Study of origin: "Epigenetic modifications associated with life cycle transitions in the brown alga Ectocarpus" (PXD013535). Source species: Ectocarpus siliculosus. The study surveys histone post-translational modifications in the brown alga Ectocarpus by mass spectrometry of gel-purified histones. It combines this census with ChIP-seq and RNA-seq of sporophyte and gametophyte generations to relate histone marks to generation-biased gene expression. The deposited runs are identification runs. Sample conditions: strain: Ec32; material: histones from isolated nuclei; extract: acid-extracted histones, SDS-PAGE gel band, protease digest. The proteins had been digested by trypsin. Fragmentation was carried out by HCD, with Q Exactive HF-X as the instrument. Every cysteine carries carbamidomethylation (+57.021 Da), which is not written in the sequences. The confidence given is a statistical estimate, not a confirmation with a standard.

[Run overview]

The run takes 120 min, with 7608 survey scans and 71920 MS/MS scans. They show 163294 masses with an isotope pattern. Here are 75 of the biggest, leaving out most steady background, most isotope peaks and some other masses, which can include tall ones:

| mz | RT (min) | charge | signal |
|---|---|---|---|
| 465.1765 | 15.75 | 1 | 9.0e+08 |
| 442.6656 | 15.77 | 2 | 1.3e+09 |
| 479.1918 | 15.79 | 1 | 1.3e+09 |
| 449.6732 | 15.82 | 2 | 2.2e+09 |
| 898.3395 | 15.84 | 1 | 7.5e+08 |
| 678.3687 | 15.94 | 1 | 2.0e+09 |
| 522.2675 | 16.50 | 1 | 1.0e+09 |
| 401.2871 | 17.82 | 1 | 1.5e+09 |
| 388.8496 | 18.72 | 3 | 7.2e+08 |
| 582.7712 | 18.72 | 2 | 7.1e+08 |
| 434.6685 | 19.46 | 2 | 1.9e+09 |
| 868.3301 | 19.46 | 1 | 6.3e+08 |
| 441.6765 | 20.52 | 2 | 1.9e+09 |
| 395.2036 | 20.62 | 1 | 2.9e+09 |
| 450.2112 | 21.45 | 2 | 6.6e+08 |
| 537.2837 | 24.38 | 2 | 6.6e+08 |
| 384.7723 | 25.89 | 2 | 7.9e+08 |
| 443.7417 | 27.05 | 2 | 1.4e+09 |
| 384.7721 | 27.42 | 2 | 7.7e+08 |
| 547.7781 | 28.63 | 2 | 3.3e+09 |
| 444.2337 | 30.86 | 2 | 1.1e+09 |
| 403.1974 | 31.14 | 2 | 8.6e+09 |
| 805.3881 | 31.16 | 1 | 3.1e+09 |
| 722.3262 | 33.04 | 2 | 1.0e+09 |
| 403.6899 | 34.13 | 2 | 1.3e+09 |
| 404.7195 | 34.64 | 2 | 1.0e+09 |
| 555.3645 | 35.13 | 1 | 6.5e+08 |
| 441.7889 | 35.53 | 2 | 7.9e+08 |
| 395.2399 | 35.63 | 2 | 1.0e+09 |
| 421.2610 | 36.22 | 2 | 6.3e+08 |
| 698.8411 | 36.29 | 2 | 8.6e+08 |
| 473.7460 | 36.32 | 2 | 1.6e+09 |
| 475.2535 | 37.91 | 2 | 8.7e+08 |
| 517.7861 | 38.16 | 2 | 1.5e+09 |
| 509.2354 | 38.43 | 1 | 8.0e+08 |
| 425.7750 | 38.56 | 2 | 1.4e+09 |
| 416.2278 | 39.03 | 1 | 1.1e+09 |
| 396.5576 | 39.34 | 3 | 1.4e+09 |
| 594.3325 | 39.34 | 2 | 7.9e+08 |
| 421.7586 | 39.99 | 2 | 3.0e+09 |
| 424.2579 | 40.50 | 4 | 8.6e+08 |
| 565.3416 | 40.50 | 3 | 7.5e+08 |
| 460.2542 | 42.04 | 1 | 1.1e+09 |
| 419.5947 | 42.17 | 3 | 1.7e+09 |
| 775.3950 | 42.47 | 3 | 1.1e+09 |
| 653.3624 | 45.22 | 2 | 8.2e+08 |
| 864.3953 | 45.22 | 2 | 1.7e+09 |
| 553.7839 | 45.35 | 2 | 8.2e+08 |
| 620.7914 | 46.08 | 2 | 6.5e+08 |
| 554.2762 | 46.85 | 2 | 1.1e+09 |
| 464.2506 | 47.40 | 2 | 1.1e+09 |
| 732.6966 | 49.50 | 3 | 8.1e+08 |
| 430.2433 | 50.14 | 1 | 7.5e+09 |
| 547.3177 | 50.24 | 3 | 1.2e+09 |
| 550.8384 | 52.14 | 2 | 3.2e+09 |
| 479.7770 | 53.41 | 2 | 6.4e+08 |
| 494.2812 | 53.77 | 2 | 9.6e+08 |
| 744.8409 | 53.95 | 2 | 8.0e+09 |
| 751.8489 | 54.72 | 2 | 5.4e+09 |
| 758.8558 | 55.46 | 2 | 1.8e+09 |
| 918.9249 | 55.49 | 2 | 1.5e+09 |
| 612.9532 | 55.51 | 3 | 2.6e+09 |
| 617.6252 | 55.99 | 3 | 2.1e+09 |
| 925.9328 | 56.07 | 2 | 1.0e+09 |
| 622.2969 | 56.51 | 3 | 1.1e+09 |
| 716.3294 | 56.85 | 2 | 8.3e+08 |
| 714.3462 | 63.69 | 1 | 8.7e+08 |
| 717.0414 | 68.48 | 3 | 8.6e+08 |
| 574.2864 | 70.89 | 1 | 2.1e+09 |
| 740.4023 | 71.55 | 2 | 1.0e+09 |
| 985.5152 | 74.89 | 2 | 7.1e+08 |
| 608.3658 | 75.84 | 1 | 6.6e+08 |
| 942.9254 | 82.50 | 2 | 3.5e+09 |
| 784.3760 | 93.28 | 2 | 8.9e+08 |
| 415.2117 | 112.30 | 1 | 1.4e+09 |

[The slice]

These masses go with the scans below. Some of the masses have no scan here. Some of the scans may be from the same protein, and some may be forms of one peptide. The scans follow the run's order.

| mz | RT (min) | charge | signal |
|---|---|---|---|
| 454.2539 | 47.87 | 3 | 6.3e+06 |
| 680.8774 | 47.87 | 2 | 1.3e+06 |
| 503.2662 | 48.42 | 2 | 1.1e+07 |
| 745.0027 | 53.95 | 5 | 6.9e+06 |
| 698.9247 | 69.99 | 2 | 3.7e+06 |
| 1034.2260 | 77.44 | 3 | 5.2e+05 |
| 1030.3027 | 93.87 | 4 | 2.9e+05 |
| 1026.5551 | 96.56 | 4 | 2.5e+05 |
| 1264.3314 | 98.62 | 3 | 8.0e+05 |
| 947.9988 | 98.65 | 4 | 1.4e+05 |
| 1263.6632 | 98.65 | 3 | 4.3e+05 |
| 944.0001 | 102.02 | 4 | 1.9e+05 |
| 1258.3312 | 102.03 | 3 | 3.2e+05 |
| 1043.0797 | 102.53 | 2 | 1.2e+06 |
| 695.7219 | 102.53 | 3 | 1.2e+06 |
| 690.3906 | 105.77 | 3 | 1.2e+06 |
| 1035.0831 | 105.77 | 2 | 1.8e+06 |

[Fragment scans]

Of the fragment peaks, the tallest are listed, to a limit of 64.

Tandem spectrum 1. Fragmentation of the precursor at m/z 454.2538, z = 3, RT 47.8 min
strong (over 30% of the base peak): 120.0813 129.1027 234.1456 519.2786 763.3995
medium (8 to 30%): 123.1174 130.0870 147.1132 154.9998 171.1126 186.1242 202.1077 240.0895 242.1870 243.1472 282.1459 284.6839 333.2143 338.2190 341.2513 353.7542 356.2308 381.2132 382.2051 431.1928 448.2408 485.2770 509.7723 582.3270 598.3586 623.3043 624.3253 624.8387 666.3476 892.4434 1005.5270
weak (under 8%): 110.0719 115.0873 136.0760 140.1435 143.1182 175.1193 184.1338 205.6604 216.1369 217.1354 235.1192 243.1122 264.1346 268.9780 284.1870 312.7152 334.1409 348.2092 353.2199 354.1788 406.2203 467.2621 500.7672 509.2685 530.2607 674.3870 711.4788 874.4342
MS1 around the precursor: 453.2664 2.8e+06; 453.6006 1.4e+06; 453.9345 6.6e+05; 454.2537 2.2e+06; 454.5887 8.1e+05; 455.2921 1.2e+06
Ranking:
- LGGKLEPFADVSK: 99%
Ion assignments:
* 129.1027 = y1-H2O
* 763.3995 = y7
* 234.1456 = y2
* 519.2786 = y5
* 120.0813 = imm. F
* 356.2308 = b4
* 147.1132 = y1
* 333.2143 = y3
* 382.2051 = y7^2+
* 598.3586 = b6
* 448.2408 = y4
* 666.3476 = y6
* 338.2190 = b4-H2O
* 243.1472 = internal GGK
* 171.1126 = b2
* 186.1242 = internal GK
* 130.0870 = y1-NH3
* 892.4434 = y8
* 431.1928 = internal PFAD
* 1005.5270 = y9
* 242.1870 = internal KL
* 216.1369 = y2-H2O
* 143.1182 = a2
* 874.4342 = y8-H2O
* 348.2092 = b7^2+
* 530.2607 = internal PFADV
* 334.1409 = internal FAD

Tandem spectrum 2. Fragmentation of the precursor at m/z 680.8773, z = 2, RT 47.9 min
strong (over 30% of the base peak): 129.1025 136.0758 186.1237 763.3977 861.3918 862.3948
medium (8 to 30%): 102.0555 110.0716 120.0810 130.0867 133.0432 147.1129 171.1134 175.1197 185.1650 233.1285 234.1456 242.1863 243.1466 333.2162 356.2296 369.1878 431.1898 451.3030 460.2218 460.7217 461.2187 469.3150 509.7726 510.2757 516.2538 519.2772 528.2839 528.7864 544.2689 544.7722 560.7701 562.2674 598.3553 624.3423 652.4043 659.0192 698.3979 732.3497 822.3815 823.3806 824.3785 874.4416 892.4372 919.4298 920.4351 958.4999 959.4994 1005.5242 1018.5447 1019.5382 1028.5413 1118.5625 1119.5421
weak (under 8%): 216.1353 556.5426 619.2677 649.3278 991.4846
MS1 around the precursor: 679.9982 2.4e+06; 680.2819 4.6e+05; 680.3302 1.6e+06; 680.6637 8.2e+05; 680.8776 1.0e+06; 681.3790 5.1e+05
The same neutral mass as scan 1, in a different charge state and at about the same time. The peaks in common include scan 1's b6, y1, y2, y3, y5, y7, y8 and y9.
Ranking:
- LGGKLEPFADVSK: 99%
Ion assignments:
* 129.1025 = y1-H2O
* 763.3977 = y7
* 147.1129 = y1
* 598.3553 = b6
* 234.1456 = y2
* 120.0810 = imm. F
* 892.4372 = y8
* 102.0555 = imm. E
* 1005.5242 = y9
* 356.2296 = b4
* 469.3150 = b5
* 243.1466 = internal GGK
* 130.0867 = y1-NH3
* 333.2162 = y3
* 624.3423 = y12^2+
* 1028.5413 = b10
* 171.1134 = b2
* 451.3030 = b5-H2O
* 431.1898 = internal PFAD
* 874.4416 = y8-H2O
* 519.2772 = y5
* 649.3278 = y6-NH3
* 216.1353 = y2-H2O

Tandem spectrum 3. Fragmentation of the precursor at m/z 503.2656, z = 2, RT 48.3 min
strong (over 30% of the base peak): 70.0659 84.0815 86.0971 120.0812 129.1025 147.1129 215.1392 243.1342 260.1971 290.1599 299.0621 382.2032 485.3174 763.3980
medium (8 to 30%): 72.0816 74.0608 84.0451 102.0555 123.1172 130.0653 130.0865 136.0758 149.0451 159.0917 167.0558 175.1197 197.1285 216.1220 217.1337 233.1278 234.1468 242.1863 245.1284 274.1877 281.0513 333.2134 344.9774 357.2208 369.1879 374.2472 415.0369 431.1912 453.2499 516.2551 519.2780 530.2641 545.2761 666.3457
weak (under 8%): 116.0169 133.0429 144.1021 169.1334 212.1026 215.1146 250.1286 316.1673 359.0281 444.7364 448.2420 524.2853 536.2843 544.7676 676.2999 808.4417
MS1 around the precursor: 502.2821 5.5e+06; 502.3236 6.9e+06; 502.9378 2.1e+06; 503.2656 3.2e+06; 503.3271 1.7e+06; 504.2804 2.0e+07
Against scan 1, this peptide measures about 355.22 Da lighter. Shared peaks include that scan's y1, y2, y3, y4, y5, y6, y7 and y7^2+. Shifted by that mass: that scan's b6 to 243.1342 (b2 here).
Ranking:
- LEPFADVSK: 99%
Ion assignments:
* 86.0971 = imm. L/I
* 129.1025 = y1-H2O
* 382.2032 = y7^2+
* 215.1392 = a2
* 70.0659 = imm. P
* 84.0815 = imm. K-NH3
* 147.1129 = y1
* 243.1342 = b2
* 763.3980 = y7
* 120.0812 = imm. F
* 102.0555 = imm. E
* 72.0816 = imm. V
* 519.2780 = y5
* 666.3457 = y6
* 130.0865 = y1-NH3
* 431.1912 = internal PFAD
* 217.1337 = internal PF-CO
* 84.0451 = imm. E-H2O
* 245.1284 = internal PF
* 333.2134 = y3
* 234.1468 = y2
* 530.2641 = internal PFADV
* 448.2420 = y4
* 316.1673 = internal PFA

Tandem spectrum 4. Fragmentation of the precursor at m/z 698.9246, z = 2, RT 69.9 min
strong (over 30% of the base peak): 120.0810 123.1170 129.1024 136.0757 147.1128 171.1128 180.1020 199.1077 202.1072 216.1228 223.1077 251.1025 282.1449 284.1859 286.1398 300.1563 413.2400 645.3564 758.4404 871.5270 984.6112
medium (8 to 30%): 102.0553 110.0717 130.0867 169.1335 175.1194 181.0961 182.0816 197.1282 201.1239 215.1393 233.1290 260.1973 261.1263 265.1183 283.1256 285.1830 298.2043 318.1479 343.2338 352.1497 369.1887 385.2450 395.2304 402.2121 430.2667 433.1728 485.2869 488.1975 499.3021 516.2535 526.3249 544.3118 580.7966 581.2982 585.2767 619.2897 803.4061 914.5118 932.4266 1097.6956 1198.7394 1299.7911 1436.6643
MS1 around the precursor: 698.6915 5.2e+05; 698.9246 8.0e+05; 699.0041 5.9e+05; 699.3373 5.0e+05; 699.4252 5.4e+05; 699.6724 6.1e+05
Ranking:
- PTTLILLTNSPVK: 99%
Ion assignments:
* 871.5270 = y8
* 171.1128 = a2
* 199.1077 = b2
* 129.1024 = y1-H2O
* 282.1449 = b3-H2O
* 413.2400 = b4
* 984.6112 = y9
* 758.4404 = y7
* 147.1128 = y1
* 645.3564 = y6
* 300.1563 = b3
* 526.3249 = b5
* 1198.7394 = y11
* 181.0961 = b2-H2O
* 343.2338 = y3
* 395.2304 = b4-H2O
* 385.2450 = a4
* 1097.6956 = y10
* 130.0867 = y1-NH3
* 1299.7911 = y12
* 430.2667 = y4
* 544.3118 = y5

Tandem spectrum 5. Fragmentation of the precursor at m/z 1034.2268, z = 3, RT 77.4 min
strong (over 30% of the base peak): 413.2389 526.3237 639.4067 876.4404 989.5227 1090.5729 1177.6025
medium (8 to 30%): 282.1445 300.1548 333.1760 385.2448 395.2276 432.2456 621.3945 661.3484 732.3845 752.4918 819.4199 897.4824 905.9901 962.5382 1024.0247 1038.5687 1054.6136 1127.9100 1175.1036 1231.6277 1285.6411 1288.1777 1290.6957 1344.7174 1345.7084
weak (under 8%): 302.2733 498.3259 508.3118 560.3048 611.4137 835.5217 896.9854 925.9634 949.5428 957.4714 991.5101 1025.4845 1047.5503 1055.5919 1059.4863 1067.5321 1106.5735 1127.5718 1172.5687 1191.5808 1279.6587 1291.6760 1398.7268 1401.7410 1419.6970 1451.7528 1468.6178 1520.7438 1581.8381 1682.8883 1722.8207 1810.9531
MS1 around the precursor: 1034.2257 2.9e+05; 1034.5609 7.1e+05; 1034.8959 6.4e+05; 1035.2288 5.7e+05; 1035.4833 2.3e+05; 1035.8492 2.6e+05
Against scan 4, the neutral mass is about 1703.82 Da heavier. The peaks in common include that scan's b3, b4 and b5.
Ranking:
- PTTLILLTNSPVKSDTELSTLGSATQVGEK: 98%
Ion assignments:
* 876.4404 = y9
* 1177.6025 = y12
* 526.3237 = b5
* 413.2389 = b4
* 639.4067 = b6
* 989.5227 = y10
* 1090.5729 = y11
* 1288.1777 = y25^2+
* 819.4199 = y8
* 333.1760 = y3
* 282.1445 = b3-H2O
* 661.3484 = y6
* 432.2456 = y4
* 1175.1036 = y23^2+
* 1231.6277 = y24^2+
* 732.3845 = y7
* 395.2276 = b4-H2O
* 752.4918 = b7
* 300.1548 = b3
* 1290.6957 = y13
* 621.3945 = b6-H2O
* 1344.7174 = y26^2+
* 897.4824 = b17-NH3^2+
* 905.9901 = b17^2+
* 962.5382 = b18^2+
* 1054.6136 = b10
* 385.2448 = a4
* 1024.0247 = y20^2+
* 1279.6587 = y25-NH3^2+
* 498.3259 = a5
* 1722.8207 = y17
* 508.3118 = b5-H2O
* 611.4137 = a6
* 1810.9531 = b17
* 925.9634 = y18^2+
* 1067.5321 = y21^2+
* 560.3048 = y5
* 896.9854 = b17-H2O^2+
* 835.5217 = b8-H2O

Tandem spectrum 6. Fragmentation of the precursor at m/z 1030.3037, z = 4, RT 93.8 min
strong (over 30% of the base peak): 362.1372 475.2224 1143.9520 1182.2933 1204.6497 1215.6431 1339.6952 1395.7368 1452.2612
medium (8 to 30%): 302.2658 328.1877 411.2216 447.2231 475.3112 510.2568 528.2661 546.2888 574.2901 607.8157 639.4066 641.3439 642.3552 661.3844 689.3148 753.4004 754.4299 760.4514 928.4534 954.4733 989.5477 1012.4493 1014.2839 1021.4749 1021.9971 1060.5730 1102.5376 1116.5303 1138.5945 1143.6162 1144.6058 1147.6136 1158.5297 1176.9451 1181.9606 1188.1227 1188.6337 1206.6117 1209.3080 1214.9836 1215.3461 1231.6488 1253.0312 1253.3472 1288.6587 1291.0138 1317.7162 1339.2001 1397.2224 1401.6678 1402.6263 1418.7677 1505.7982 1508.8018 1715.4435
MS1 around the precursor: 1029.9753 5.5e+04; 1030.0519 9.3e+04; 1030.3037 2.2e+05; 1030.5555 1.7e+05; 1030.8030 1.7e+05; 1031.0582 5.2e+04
Ranking:
- M(ox)VDLVDPTTLILLTNSPVKSDTELSTLGSATQVGEKLSK isolated at M+1: 99%
Ion assignments:
* 362.1372 = b3
* 475.2224 = b4
* 1204.6497 = y12
* 1182.2933 = y34^3+ isotope
* 1143.9520 = y33^3+ isotope
* 1339.6952 = y26^2+ isotope
* 1452.2612 = y28^2+
* 1395.7368 = y27^2+
* 574.2901 = b5
* 1188.6337 = y23^2+ isotope
* 1143.6162 = y33^3+
* 447.2231 = a4
* 1181.9606 = y34^3+
* 1339.2001 = y26^2+
* 1147.6136 = y11
* 989.5477 = y9
* 1214.9836 = y35^3+
* 1508.8018 = y29^2+
* 411.2216 = b4-CH4SO
* 661.3844 = y6
* 1505.7982 = y15
* 689.3148 = b6
* 1060.5730 = y10
* 1317.7162 = y13
* 1288.6587 = y25^2+
* 546.2888 = a5
* 1231.6488 = y24^2+
* 760.4514 = y7
* 1418.7677 = y14
* 1291.0138 = y37^3+
* 753.4004 = y15^2+
* 1188.1227 = y23^2+
* 475.3112 = y4

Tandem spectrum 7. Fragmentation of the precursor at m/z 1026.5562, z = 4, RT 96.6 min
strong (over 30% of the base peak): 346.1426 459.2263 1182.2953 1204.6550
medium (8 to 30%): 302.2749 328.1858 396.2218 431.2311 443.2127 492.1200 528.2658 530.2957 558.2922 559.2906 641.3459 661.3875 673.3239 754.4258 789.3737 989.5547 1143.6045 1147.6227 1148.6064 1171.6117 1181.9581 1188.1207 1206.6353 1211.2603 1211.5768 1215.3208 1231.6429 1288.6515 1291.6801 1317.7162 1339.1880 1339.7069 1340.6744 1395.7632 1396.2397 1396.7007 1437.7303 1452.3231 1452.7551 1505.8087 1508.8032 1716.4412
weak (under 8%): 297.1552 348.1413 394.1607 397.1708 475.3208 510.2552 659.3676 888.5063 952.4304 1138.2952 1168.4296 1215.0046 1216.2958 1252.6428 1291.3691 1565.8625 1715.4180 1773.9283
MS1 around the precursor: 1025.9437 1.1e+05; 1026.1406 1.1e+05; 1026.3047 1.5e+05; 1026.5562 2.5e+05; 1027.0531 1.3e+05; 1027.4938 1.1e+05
Ranking:
- MVDLVDPTTLILLTNSPVKSDTELSTLGSATQVGEKLSK isolated at M+2: 90%
Ion assignments:
* 346.1426 = b3
* 1204.6550 = y12
* 459.2263 = b4
* 1182.2953 = y34^3+ isotope
* 328.1858 = internal VDL
* 431.2311 = a4
* 1143.6045 = y33^3+
* 661.3875 = y6
* 1395.7632 = y27^2+
* 1339.1880 = y26^2+
* 1508.8032 = y29^2+
* 559.2906 = b5 isotope
* 1317.7162 = y13
* 558.2922 = b5
* 1147.6227 = y11
* 1505.8087 = y15
* 1181.9581 = y34^3+
* 673.3239 = b6
* 989.5547 = y9
* 1188.1207 = y23^2+
* 1288.6515 = y25^2+
* 1231.6429 = y24^2+
* 443.2127 = internal DLVD
* 530.2957 = a5
* 659.3676 = y13^2+
* 1215.0046 = y35^3+
* 475.3208 = y4
* 888.5063 = y8

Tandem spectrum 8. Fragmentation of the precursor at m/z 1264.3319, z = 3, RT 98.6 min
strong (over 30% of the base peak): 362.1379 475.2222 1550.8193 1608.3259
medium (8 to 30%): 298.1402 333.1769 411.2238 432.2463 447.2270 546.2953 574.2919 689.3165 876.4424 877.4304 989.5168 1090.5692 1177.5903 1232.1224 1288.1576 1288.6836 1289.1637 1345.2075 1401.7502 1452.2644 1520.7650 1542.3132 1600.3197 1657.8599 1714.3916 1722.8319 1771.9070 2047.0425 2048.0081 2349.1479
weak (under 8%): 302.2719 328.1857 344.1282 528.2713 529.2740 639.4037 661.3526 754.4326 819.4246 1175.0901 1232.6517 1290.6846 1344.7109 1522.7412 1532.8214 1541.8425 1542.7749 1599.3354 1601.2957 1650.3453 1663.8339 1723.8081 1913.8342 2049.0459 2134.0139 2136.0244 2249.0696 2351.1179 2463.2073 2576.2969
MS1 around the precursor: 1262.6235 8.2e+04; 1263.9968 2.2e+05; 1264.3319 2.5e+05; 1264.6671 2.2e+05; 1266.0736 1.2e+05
Ranking:
- M(ox)VDLVDPTTLILLTNSPVKSDTELSTLGSATQVGEK isolated at M+2: 99%
Ion assignments:
* 362.1379 = b3
* 475.2222 = b4
* 1608.3259 = y31^2+
* 1550.8193 = y30^2+
* 1657.8599 = y32^2+
* 876.4424 = y9
* 574.2919 = b5
* 447.2270 = a4
* 689.3165 = b6
* 546.2953 = a5
* 411.2238 = b4-CH4SO
* 1771.9070 = y34^2+
* 1542.3132 = y30-NH3^2+
* 1345.2075 = y26^2+ isotope
* 1177.5903 = y12
* 432.2463 = y4
* 298.1402 = b3-CH4SO
* 989.5168 = y10
* 1520.7650 = y15
* 1714.3916 = y33^2+
* 2349.1479 = y23
* 333.1769 = y3
* 1722.8319 = y17
* 2047.0425 = y20
* 1090.5692 = y11
* 1288.1576 = y25^2+
* 1175.0901 = y23^2+
* 1290.6846 = y13
* 328.1857 = internal VDL
* 1599.3354 = y31-H2O^2+
* 661.3526 = y6
* 344.1282 = b3-H2O
* 1344.7109 = y26^2+
* 1541.8425 = b14
* 639.4037 = internal PTTLIL
* 819.4246 = y8

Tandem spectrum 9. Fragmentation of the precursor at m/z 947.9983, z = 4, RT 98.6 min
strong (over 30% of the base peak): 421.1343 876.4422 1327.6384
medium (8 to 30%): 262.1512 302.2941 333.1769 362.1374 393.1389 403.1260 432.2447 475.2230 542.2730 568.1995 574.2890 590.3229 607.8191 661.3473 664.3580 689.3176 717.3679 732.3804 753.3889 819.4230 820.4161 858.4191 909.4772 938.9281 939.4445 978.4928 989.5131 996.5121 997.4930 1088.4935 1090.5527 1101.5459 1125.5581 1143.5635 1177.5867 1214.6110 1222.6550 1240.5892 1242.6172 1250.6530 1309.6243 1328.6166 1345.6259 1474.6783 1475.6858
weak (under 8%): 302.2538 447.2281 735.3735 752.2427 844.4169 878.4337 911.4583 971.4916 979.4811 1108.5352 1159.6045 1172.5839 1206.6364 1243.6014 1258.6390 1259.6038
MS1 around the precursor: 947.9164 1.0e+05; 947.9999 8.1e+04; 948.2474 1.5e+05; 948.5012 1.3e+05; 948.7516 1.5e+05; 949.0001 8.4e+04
Relative to scan 5, this peptide measures about 688.31 Da heavier. Recurring here: that scan's y4, y6, y7, y8, y9, y10, y11 and y12. Shifted by that mass: that scan's b4 to 1101.5459 (b10 here), b5 to 1214.6110 (b11 here).
Ranking:
- M(ox)VDLVDPTTLILLTNSPVKSDTELSTLGSATQVGEK: 90%
Ion assignments:
* 876.4422 = y9
* 819.4230 = y8
* 475.2230 = b4
* 362.1374 = b3
* 689.3176 = b6
* 661.3473 = y6
* 989.5131 = y10
* 574.2890 = b5
* 432.2447 = y4
* 1177.5867 = y12
* 333.1769 = y3
* 858.4191 = y9-H2O
* 732.3804 = y7
* 1214.6110 = b11
* 1090.5527 = y11
* 1101.5459 = b10
* 447.2281 = a4
* 1159.6045 = y12-H2O

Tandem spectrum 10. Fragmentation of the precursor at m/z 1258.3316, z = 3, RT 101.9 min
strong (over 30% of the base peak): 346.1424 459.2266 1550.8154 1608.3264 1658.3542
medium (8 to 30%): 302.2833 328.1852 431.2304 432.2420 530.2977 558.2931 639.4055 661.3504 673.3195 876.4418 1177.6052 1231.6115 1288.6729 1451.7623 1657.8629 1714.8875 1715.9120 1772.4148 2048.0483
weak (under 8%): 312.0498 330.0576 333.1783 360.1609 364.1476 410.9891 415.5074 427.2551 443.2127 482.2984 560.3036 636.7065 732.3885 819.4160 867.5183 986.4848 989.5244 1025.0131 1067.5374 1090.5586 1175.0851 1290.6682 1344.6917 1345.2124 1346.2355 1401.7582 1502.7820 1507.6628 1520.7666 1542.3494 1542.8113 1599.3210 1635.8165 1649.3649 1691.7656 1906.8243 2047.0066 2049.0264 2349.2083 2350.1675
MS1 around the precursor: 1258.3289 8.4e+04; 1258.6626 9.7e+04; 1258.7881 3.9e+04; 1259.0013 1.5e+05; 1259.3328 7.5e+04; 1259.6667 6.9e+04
Compared with scan 9, this peptide measures about 15.99 Da lighter. The peaks in common include scan 9's y4, y6, y7, y8, y9, y10, y11 and y12. Moved by the same mass: scan 9's b3 to 346.1424, b4 to 459.2266, b5 to 558.2931, b6 to 673.3195.
Ranking:
- MVDLVDPTTLILLTNSPVKSDTELSTLGSATQVGEK: 99%
Ion assignments:
* 346.1424 = b3
* 1550.8154 = y30^2+
* 1608.3264 = y31^2+
* 459.2266 = b4
* 1658.3542 = y32^2+ isotope
* 876.4418 = y9
* 431.2304 = a4
* 328.1852 = internal VDL
* 673.3195 = b6
* 558.2931 = b5
* 1657.8629 = y32^2+
* 1177.6052 = y12
* 432.2420 = y4
* 1231.6115 = y24^2+
* 661.3504 = y6
* 530.2977 = a5
* 1451.7623 = y28^2+
* 639.4055 = internal PTTLIL
* 1520.7666 = y15
* 1649.3649 = y32-NH3^2+
* 443.2127 = internal DLVD
* 1502.7820 = y15-H2O
* 1175.0851 = y23^2+
* 1542.3494 = y30-NH3^2+
* 1090.5586 = y11
* 1290.6682 = y13
* 819.4160 = y8
* 560.3036 = y5
* 333.1783 = y3
* 427.2551 = internal VDLV
* 1599.3210 = y31-H2O^2+
* 1635.8165 = y16
* 732.3885 = y7
* 989.5244 = y10
* 2349.2083 = y23
* 1067.5374 = y21^2+

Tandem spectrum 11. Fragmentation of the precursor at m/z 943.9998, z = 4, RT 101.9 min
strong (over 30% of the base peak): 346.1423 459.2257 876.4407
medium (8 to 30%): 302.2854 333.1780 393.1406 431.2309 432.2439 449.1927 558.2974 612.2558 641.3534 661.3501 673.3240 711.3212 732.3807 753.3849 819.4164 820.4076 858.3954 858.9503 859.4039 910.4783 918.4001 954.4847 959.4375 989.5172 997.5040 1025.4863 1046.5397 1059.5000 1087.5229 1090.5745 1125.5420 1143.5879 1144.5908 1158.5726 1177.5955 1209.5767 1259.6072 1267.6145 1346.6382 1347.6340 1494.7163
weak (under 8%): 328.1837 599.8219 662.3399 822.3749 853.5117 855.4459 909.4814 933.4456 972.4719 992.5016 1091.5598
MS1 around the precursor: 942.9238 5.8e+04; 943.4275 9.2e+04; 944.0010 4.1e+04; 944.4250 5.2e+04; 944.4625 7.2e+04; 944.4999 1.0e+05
The same neutral mass as scan 10, at another charge and at about the same time. The peaks in common include scan 10's y4, y6, y7, y8, y9, y10, y11 and y12.
Ranking:
- MVDLVDPTTLILLTNSPVKSDTELSTLGSATQVGEK: 90%
Ion assignments:
* 876.4407 = y9
* 346.1423 = b3
* 459.2257 = b4
* 819.4164 = y8
* 661.3501 = y6
* 333.1780 = y3
* 558.2974 = b5
* 989.5172 = y10
* 1177.5955 = y12
* 431.2309 = a4
* 432.2439 = y4
* 673.3240 = b6
* 859.4039 = y9-NH3
* 732.3807 = y7
* 1090.5745 = y11
* 328.1837 = internal VDL
* 972.4719 = b9

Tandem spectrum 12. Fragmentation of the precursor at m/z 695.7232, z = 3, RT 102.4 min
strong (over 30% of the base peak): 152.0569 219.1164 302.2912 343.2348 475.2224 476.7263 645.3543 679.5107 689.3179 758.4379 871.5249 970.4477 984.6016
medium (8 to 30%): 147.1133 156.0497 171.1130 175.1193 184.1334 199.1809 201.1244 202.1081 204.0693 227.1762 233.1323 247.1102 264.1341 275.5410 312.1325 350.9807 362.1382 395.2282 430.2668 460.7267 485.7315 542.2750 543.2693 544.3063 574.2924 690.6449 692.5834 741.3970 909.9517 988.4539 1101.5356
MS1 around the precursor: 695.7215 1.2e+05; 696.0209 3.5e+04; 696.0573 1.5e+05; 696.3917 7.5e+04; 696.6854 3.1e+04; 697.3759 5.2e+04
Compared with scan 9, this peptide measures about 1703.82 Da lighter. The peaks in common include that scan's b3, b4, b5, b6 and b10.
Ranking:
- M(ox)VDLVDPTTLILLTNSPVK: 99%
Ion assignments:
* 871.5249 = y8
* 758.4379 = y7
* 645.3543 = y6
* 984.6016 = y9
* 343.2348 = y3
* 689.3179 = b6
* 219.1164 = a2
* 970.4477 = b9-H2O
* 475.2224 = b4
* 362.1382 = b3
* 574.2924 = b5
* 544.3063 = y5
* 1101.5356 = b10
* 199.1809 = internal LI-CO
* 988.4539 = b9
* 430.2668 = y4
* 147.1133 = y1
* 227.1762 = internal LI
* 247.1102 = b2

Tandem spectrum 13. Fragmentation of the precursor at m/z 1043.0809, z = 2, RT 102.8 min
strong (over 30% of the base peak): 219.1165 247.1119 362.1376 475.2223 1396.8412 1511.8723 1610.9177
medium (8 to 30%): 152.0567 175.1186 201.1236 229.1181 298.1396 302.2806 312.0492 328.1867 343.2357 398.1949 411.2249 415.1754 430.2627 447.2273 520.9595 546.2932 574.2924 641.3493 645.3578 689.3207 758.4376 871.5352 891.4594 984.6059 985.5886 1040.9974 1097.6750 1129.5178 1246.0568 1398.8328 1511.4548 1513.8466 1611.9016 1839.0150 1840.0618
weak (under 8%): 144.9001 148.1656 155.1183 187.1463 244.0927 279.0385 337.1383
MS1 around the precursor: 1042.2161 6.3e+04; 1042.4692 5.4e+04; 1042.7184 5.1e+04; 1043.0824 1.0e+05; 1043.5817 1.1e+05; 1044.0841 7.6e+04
The same neutral mass as scan 12, in a different charge state and at about the same time. Shared peaks include that scan's b5, b6, y3, y4, y6, y7, y8 and y9.
Ranking:
- M(ox)VDLVDPTTLILLTNSPVK: 99%
Ion assignments:
* 1511.8723 = y14
* 362.1376 = b3
* 1396.8412 = y13
* 475.2223 = b4
* 247.1119 = b2
* 219.1165 = a2
* 1610.9177 = y15
* 447.2273 = a4
* 574.2924 = b5
* 546.2932 = a5
* 758.4376 = y7
* 411.2249 = b4-CH4SO
* 201.1236 = internal DL-CO
* 871.5352 = y8
* 1839.0150 = y17
* 298.1396 = b3-CH4SO
* 229.1181 = internal DL
* 645.3578 = y6
* 984.6059 = y9
* 328.1867 = internal VDL
* 1097.6750 = y10
* 689.3207 = b6
* 430.2627 = y4
* 343.2357 = y3

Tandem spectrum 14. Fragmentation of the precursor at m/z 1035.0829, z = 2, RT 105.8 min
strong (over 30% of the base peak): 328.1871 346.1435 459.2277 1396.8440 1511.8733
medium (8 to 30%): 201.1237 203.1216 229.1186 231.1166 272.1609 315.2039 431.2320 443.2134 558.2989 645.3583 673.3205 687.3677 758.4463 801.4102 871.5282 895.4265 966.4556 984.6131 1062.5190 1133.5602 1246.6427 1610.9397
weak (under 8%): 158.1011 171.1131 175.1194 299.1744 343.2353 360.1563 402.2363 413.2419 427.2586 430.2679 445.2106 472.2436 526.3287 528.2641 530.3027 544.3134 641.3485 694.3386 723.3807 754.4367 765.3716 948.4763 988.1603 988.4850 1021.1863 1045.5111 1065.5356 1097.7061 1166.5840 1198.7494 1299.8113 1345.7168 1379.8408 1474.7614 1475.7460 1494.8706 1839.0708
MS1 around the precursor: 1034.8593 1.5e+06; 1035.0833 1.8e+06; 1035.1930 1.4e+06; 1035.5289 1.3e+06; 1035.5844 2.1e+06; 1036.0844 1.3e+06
Against scan 13, the neutral mass is about 16.00 Da lighter. Shared peaks include that scan's y4, y6, y7, y8, y9, y13, y14 and y15. Moved by the same mass: scan 13's b2 to 231.1166, b3 to 346.1435, b4 to 459.2277, b5 to 558.2989, b6 to 673.3205.
Ranking:
- MVDLVDPTTLILLTNSPVK: 99%
Ion assignments:
* 346.1435 = b3
* 1396.8440 = y13
* 1511.8733 = y14
* 459.2277 = b4
* 328.1871 = internal VDL
* 431.2320 = a4
* 229.1186 = internal DL
* 203.1216 = a2
* 231.1166 = b2
* 871.5282 = y8
* 645.3583 = y6
* 1610.9397 = y15
* 201.1237 = internal DL-CO
* 758.4463 = y7
* 984.6131 = y9
* 673.3205 = b6
* 443.2134 = internal DLVD
* 558.2989 = b5
* 530.3027 = a5
* 544.3134 = y5
* 1097.7061 = y10
* 427.2586 = internal VDLV
* 343.2353 = y3
* 1198.7494 = y11
* 430.2679 = y4
* 526.3287 = internal PTTLI
* 1839.0708 = y17
* 413.2419 = y4-NH3
Probably mixed in: SALAESGGSTLAEGVGAAVEVLANFNPTSSPAK/3 at m/z 1034.86, with b3 272.1609, y3 315.2039, y4 402.2363, b5 472.2436, y7 687.3677, y8 801.4102, y9 948.4763, y10 1062.5190, y11 1133.5602, y12 1246.6427, y13 1345.7168, y14 1474.7614

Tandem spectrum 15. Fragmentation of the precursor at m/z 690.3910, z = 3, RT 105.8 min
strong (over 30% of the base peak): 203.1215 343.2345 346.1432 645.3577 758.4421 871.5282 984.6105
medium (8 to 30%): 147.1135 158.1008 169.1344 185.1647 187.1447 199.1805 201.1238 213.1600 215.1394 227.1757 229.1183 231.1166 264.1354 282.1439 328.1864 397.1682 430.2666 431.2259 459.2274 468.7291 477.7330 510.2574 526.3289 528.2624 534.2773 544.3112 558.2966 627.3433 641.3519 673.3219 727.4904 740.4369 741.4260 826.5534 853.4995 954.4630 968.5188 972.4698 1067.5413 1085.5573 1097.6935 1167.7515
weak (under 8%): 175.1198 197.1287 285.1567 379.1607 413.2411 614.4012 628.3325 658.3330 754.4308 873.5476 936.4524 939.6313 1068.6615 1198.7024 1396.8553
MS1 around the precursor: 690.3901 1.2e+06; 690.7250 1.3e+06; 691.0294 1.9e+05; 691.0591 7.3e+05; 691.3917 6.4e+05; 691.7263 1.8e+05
Same neutral mass as scan 14, at another charge and at about the same time. Recurring here: that scan's y4, y5, y6, y7, y8, y9, y10 and y13.
Ranking:
- MVDLVDPTTLILLTNSPVK: 99%
Ion assignments:
* 758.4421 = y7
* 871.5282 = y8
* 645.3577 = y6
* 203.1215 = a2
* 343.2345 = y3
* 346.1432 = b3
* 984.6105 = y9
* 231.1166 = b2
* 544.3112 = y5
* 459.2274 = b4
* 954.4630 = b9-H2O
* 673.3219 = b6
* 229.1183 = internal DL
* 199.1805 = internal LI-CO
* 430.2666 = y4
* 201.1238 = internal DL-CO
* 972.4698 = b9
* 187.1447 = internal TL-CO
* 1085.5573 = b10
* 558.2966 = b5
* 328.1864 = internal VDL
* 215.1394 = internal TL
* 147.1135 = y1
* 227.1757 = internal LI
* 740.4369 = y7-H2O
* 1067.5413 = b10-H2O
* 1097.6935 = y10
* 627.3433 = y6-H2O
* 213.1600 = internal LV
* 185.1647 = internal LV-CO
* 169.1344 = internal PV-CO
* 628.3325 = y6-NH3
* 197.1287 = internal PV
* 1396.8553 = y13
* 413.2411 = y4-NH3

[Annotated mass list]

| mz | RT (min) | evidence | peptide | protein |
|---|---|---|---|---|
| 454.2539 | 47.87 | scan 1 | LGGKLEPFADVSK | Photosystem II oxygen evolution complex protein PsbP (D8LJF7) |
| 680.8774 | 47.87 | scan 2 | LGGKLEPFADVSK | Photosystem II oxygen evolution complex protein PsbP (D8LJF7) |
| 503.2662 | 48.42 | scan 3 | LEPFADVSK | Photosystem II oxygen evolution complex protein PsbP (D8LJF7) |
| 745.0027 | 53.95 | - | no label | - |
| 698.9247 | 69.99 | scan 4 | PTTLILLTNSPVK | Photosystem II oxygen evolution complex protein PsbP (D8LJF7) |
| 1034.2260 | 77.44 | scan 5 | PTTLILLTNSPVKSDTELSTLGSATQVGEK | Photosystem II oxygen evolution complex protein PsbP (D8LJF7) |
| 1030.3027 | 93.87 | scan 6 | M(ox)VDLVDPTTLILLTNSPVKSDTELSTLGSATQVGEKLSK isolated at M+1 | Photosystem II oxygen evolution complex protein PsbP (D8LJF7) |
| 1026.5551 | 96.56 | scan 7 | MVDLVDPTTLILLTNSPVKSDTELSTLGSATQVGEKLSK isolated at M+2 | Photosystem II oxygen evolution complex protein PsbP (D8LJF7) |
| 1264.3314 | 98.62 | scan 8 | M(ox)VDLVDPTTLILLTNSPVKSDTELSTLGSATQVGEK isolated at M+2 | Photosystem II oxygen evolution complex protein PsbP (D8LJF7) |
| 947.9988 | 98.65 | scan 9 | M(ox)VDLVDPTTLILLTNSPVKSDTELSTLGSATQVGEK | Photosystem II oxygen evolution complex protein PsbP (D8LJF7) |
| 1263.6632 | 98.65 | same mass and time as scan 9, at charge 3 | M(ox)VDLVDPTTLILLTNSPVKSDTELSTLGSATQVGEK | Photosystem II oxygen evolution complex protein PsbP (D8LJF7) |
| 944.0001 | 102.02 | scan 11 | MVDLVDPTTLILLTNSPVKSDTELSTLGSATQVGEK | Photosystem II oxygen evolution complex protein PsbP (D8LJF7) |
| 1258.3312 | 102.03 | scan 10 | MVDLVDPTTLILLTNSPVKSDTELSTLGSATQVGEK | Photosystem II oxygen evolution complex protein PsbP (D8LJF7) |
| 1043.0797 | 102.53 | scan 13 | M(ox)VDLVDPTTLILLTNSPVK | Photosystem II oxygen evolution complex protein PsbP (D8LJF7) |
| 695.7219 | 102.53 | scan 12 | M(ox)VDLVDPTTLILLTNSPVK | Photosystem II oxygen evolution complex protein PsbP (D8LJF7) |
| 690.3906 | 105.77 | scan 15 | MVDLVDPTTLILLTNSPVK | Photosystem II oxygen evolution complex protein PsbP (D8LJF7) |
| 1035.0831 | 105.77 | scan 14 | MVDLVDPTTLILLTNSPVK | Photosystem II oxygen evolution complex protein PsbP (D8LJF7) |

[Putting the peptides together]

- Scans 1, 2, 3, 4, 5, 6, 7, 8, 9, 10, 11, 12, 13, 14 and 15: 7 peptides of Photosystem II oxygen evolution complex protein PsbP (Esi_0254_0023, D8LJF7). These scans cover residues 86-98 and 122-160 of its 232 residues.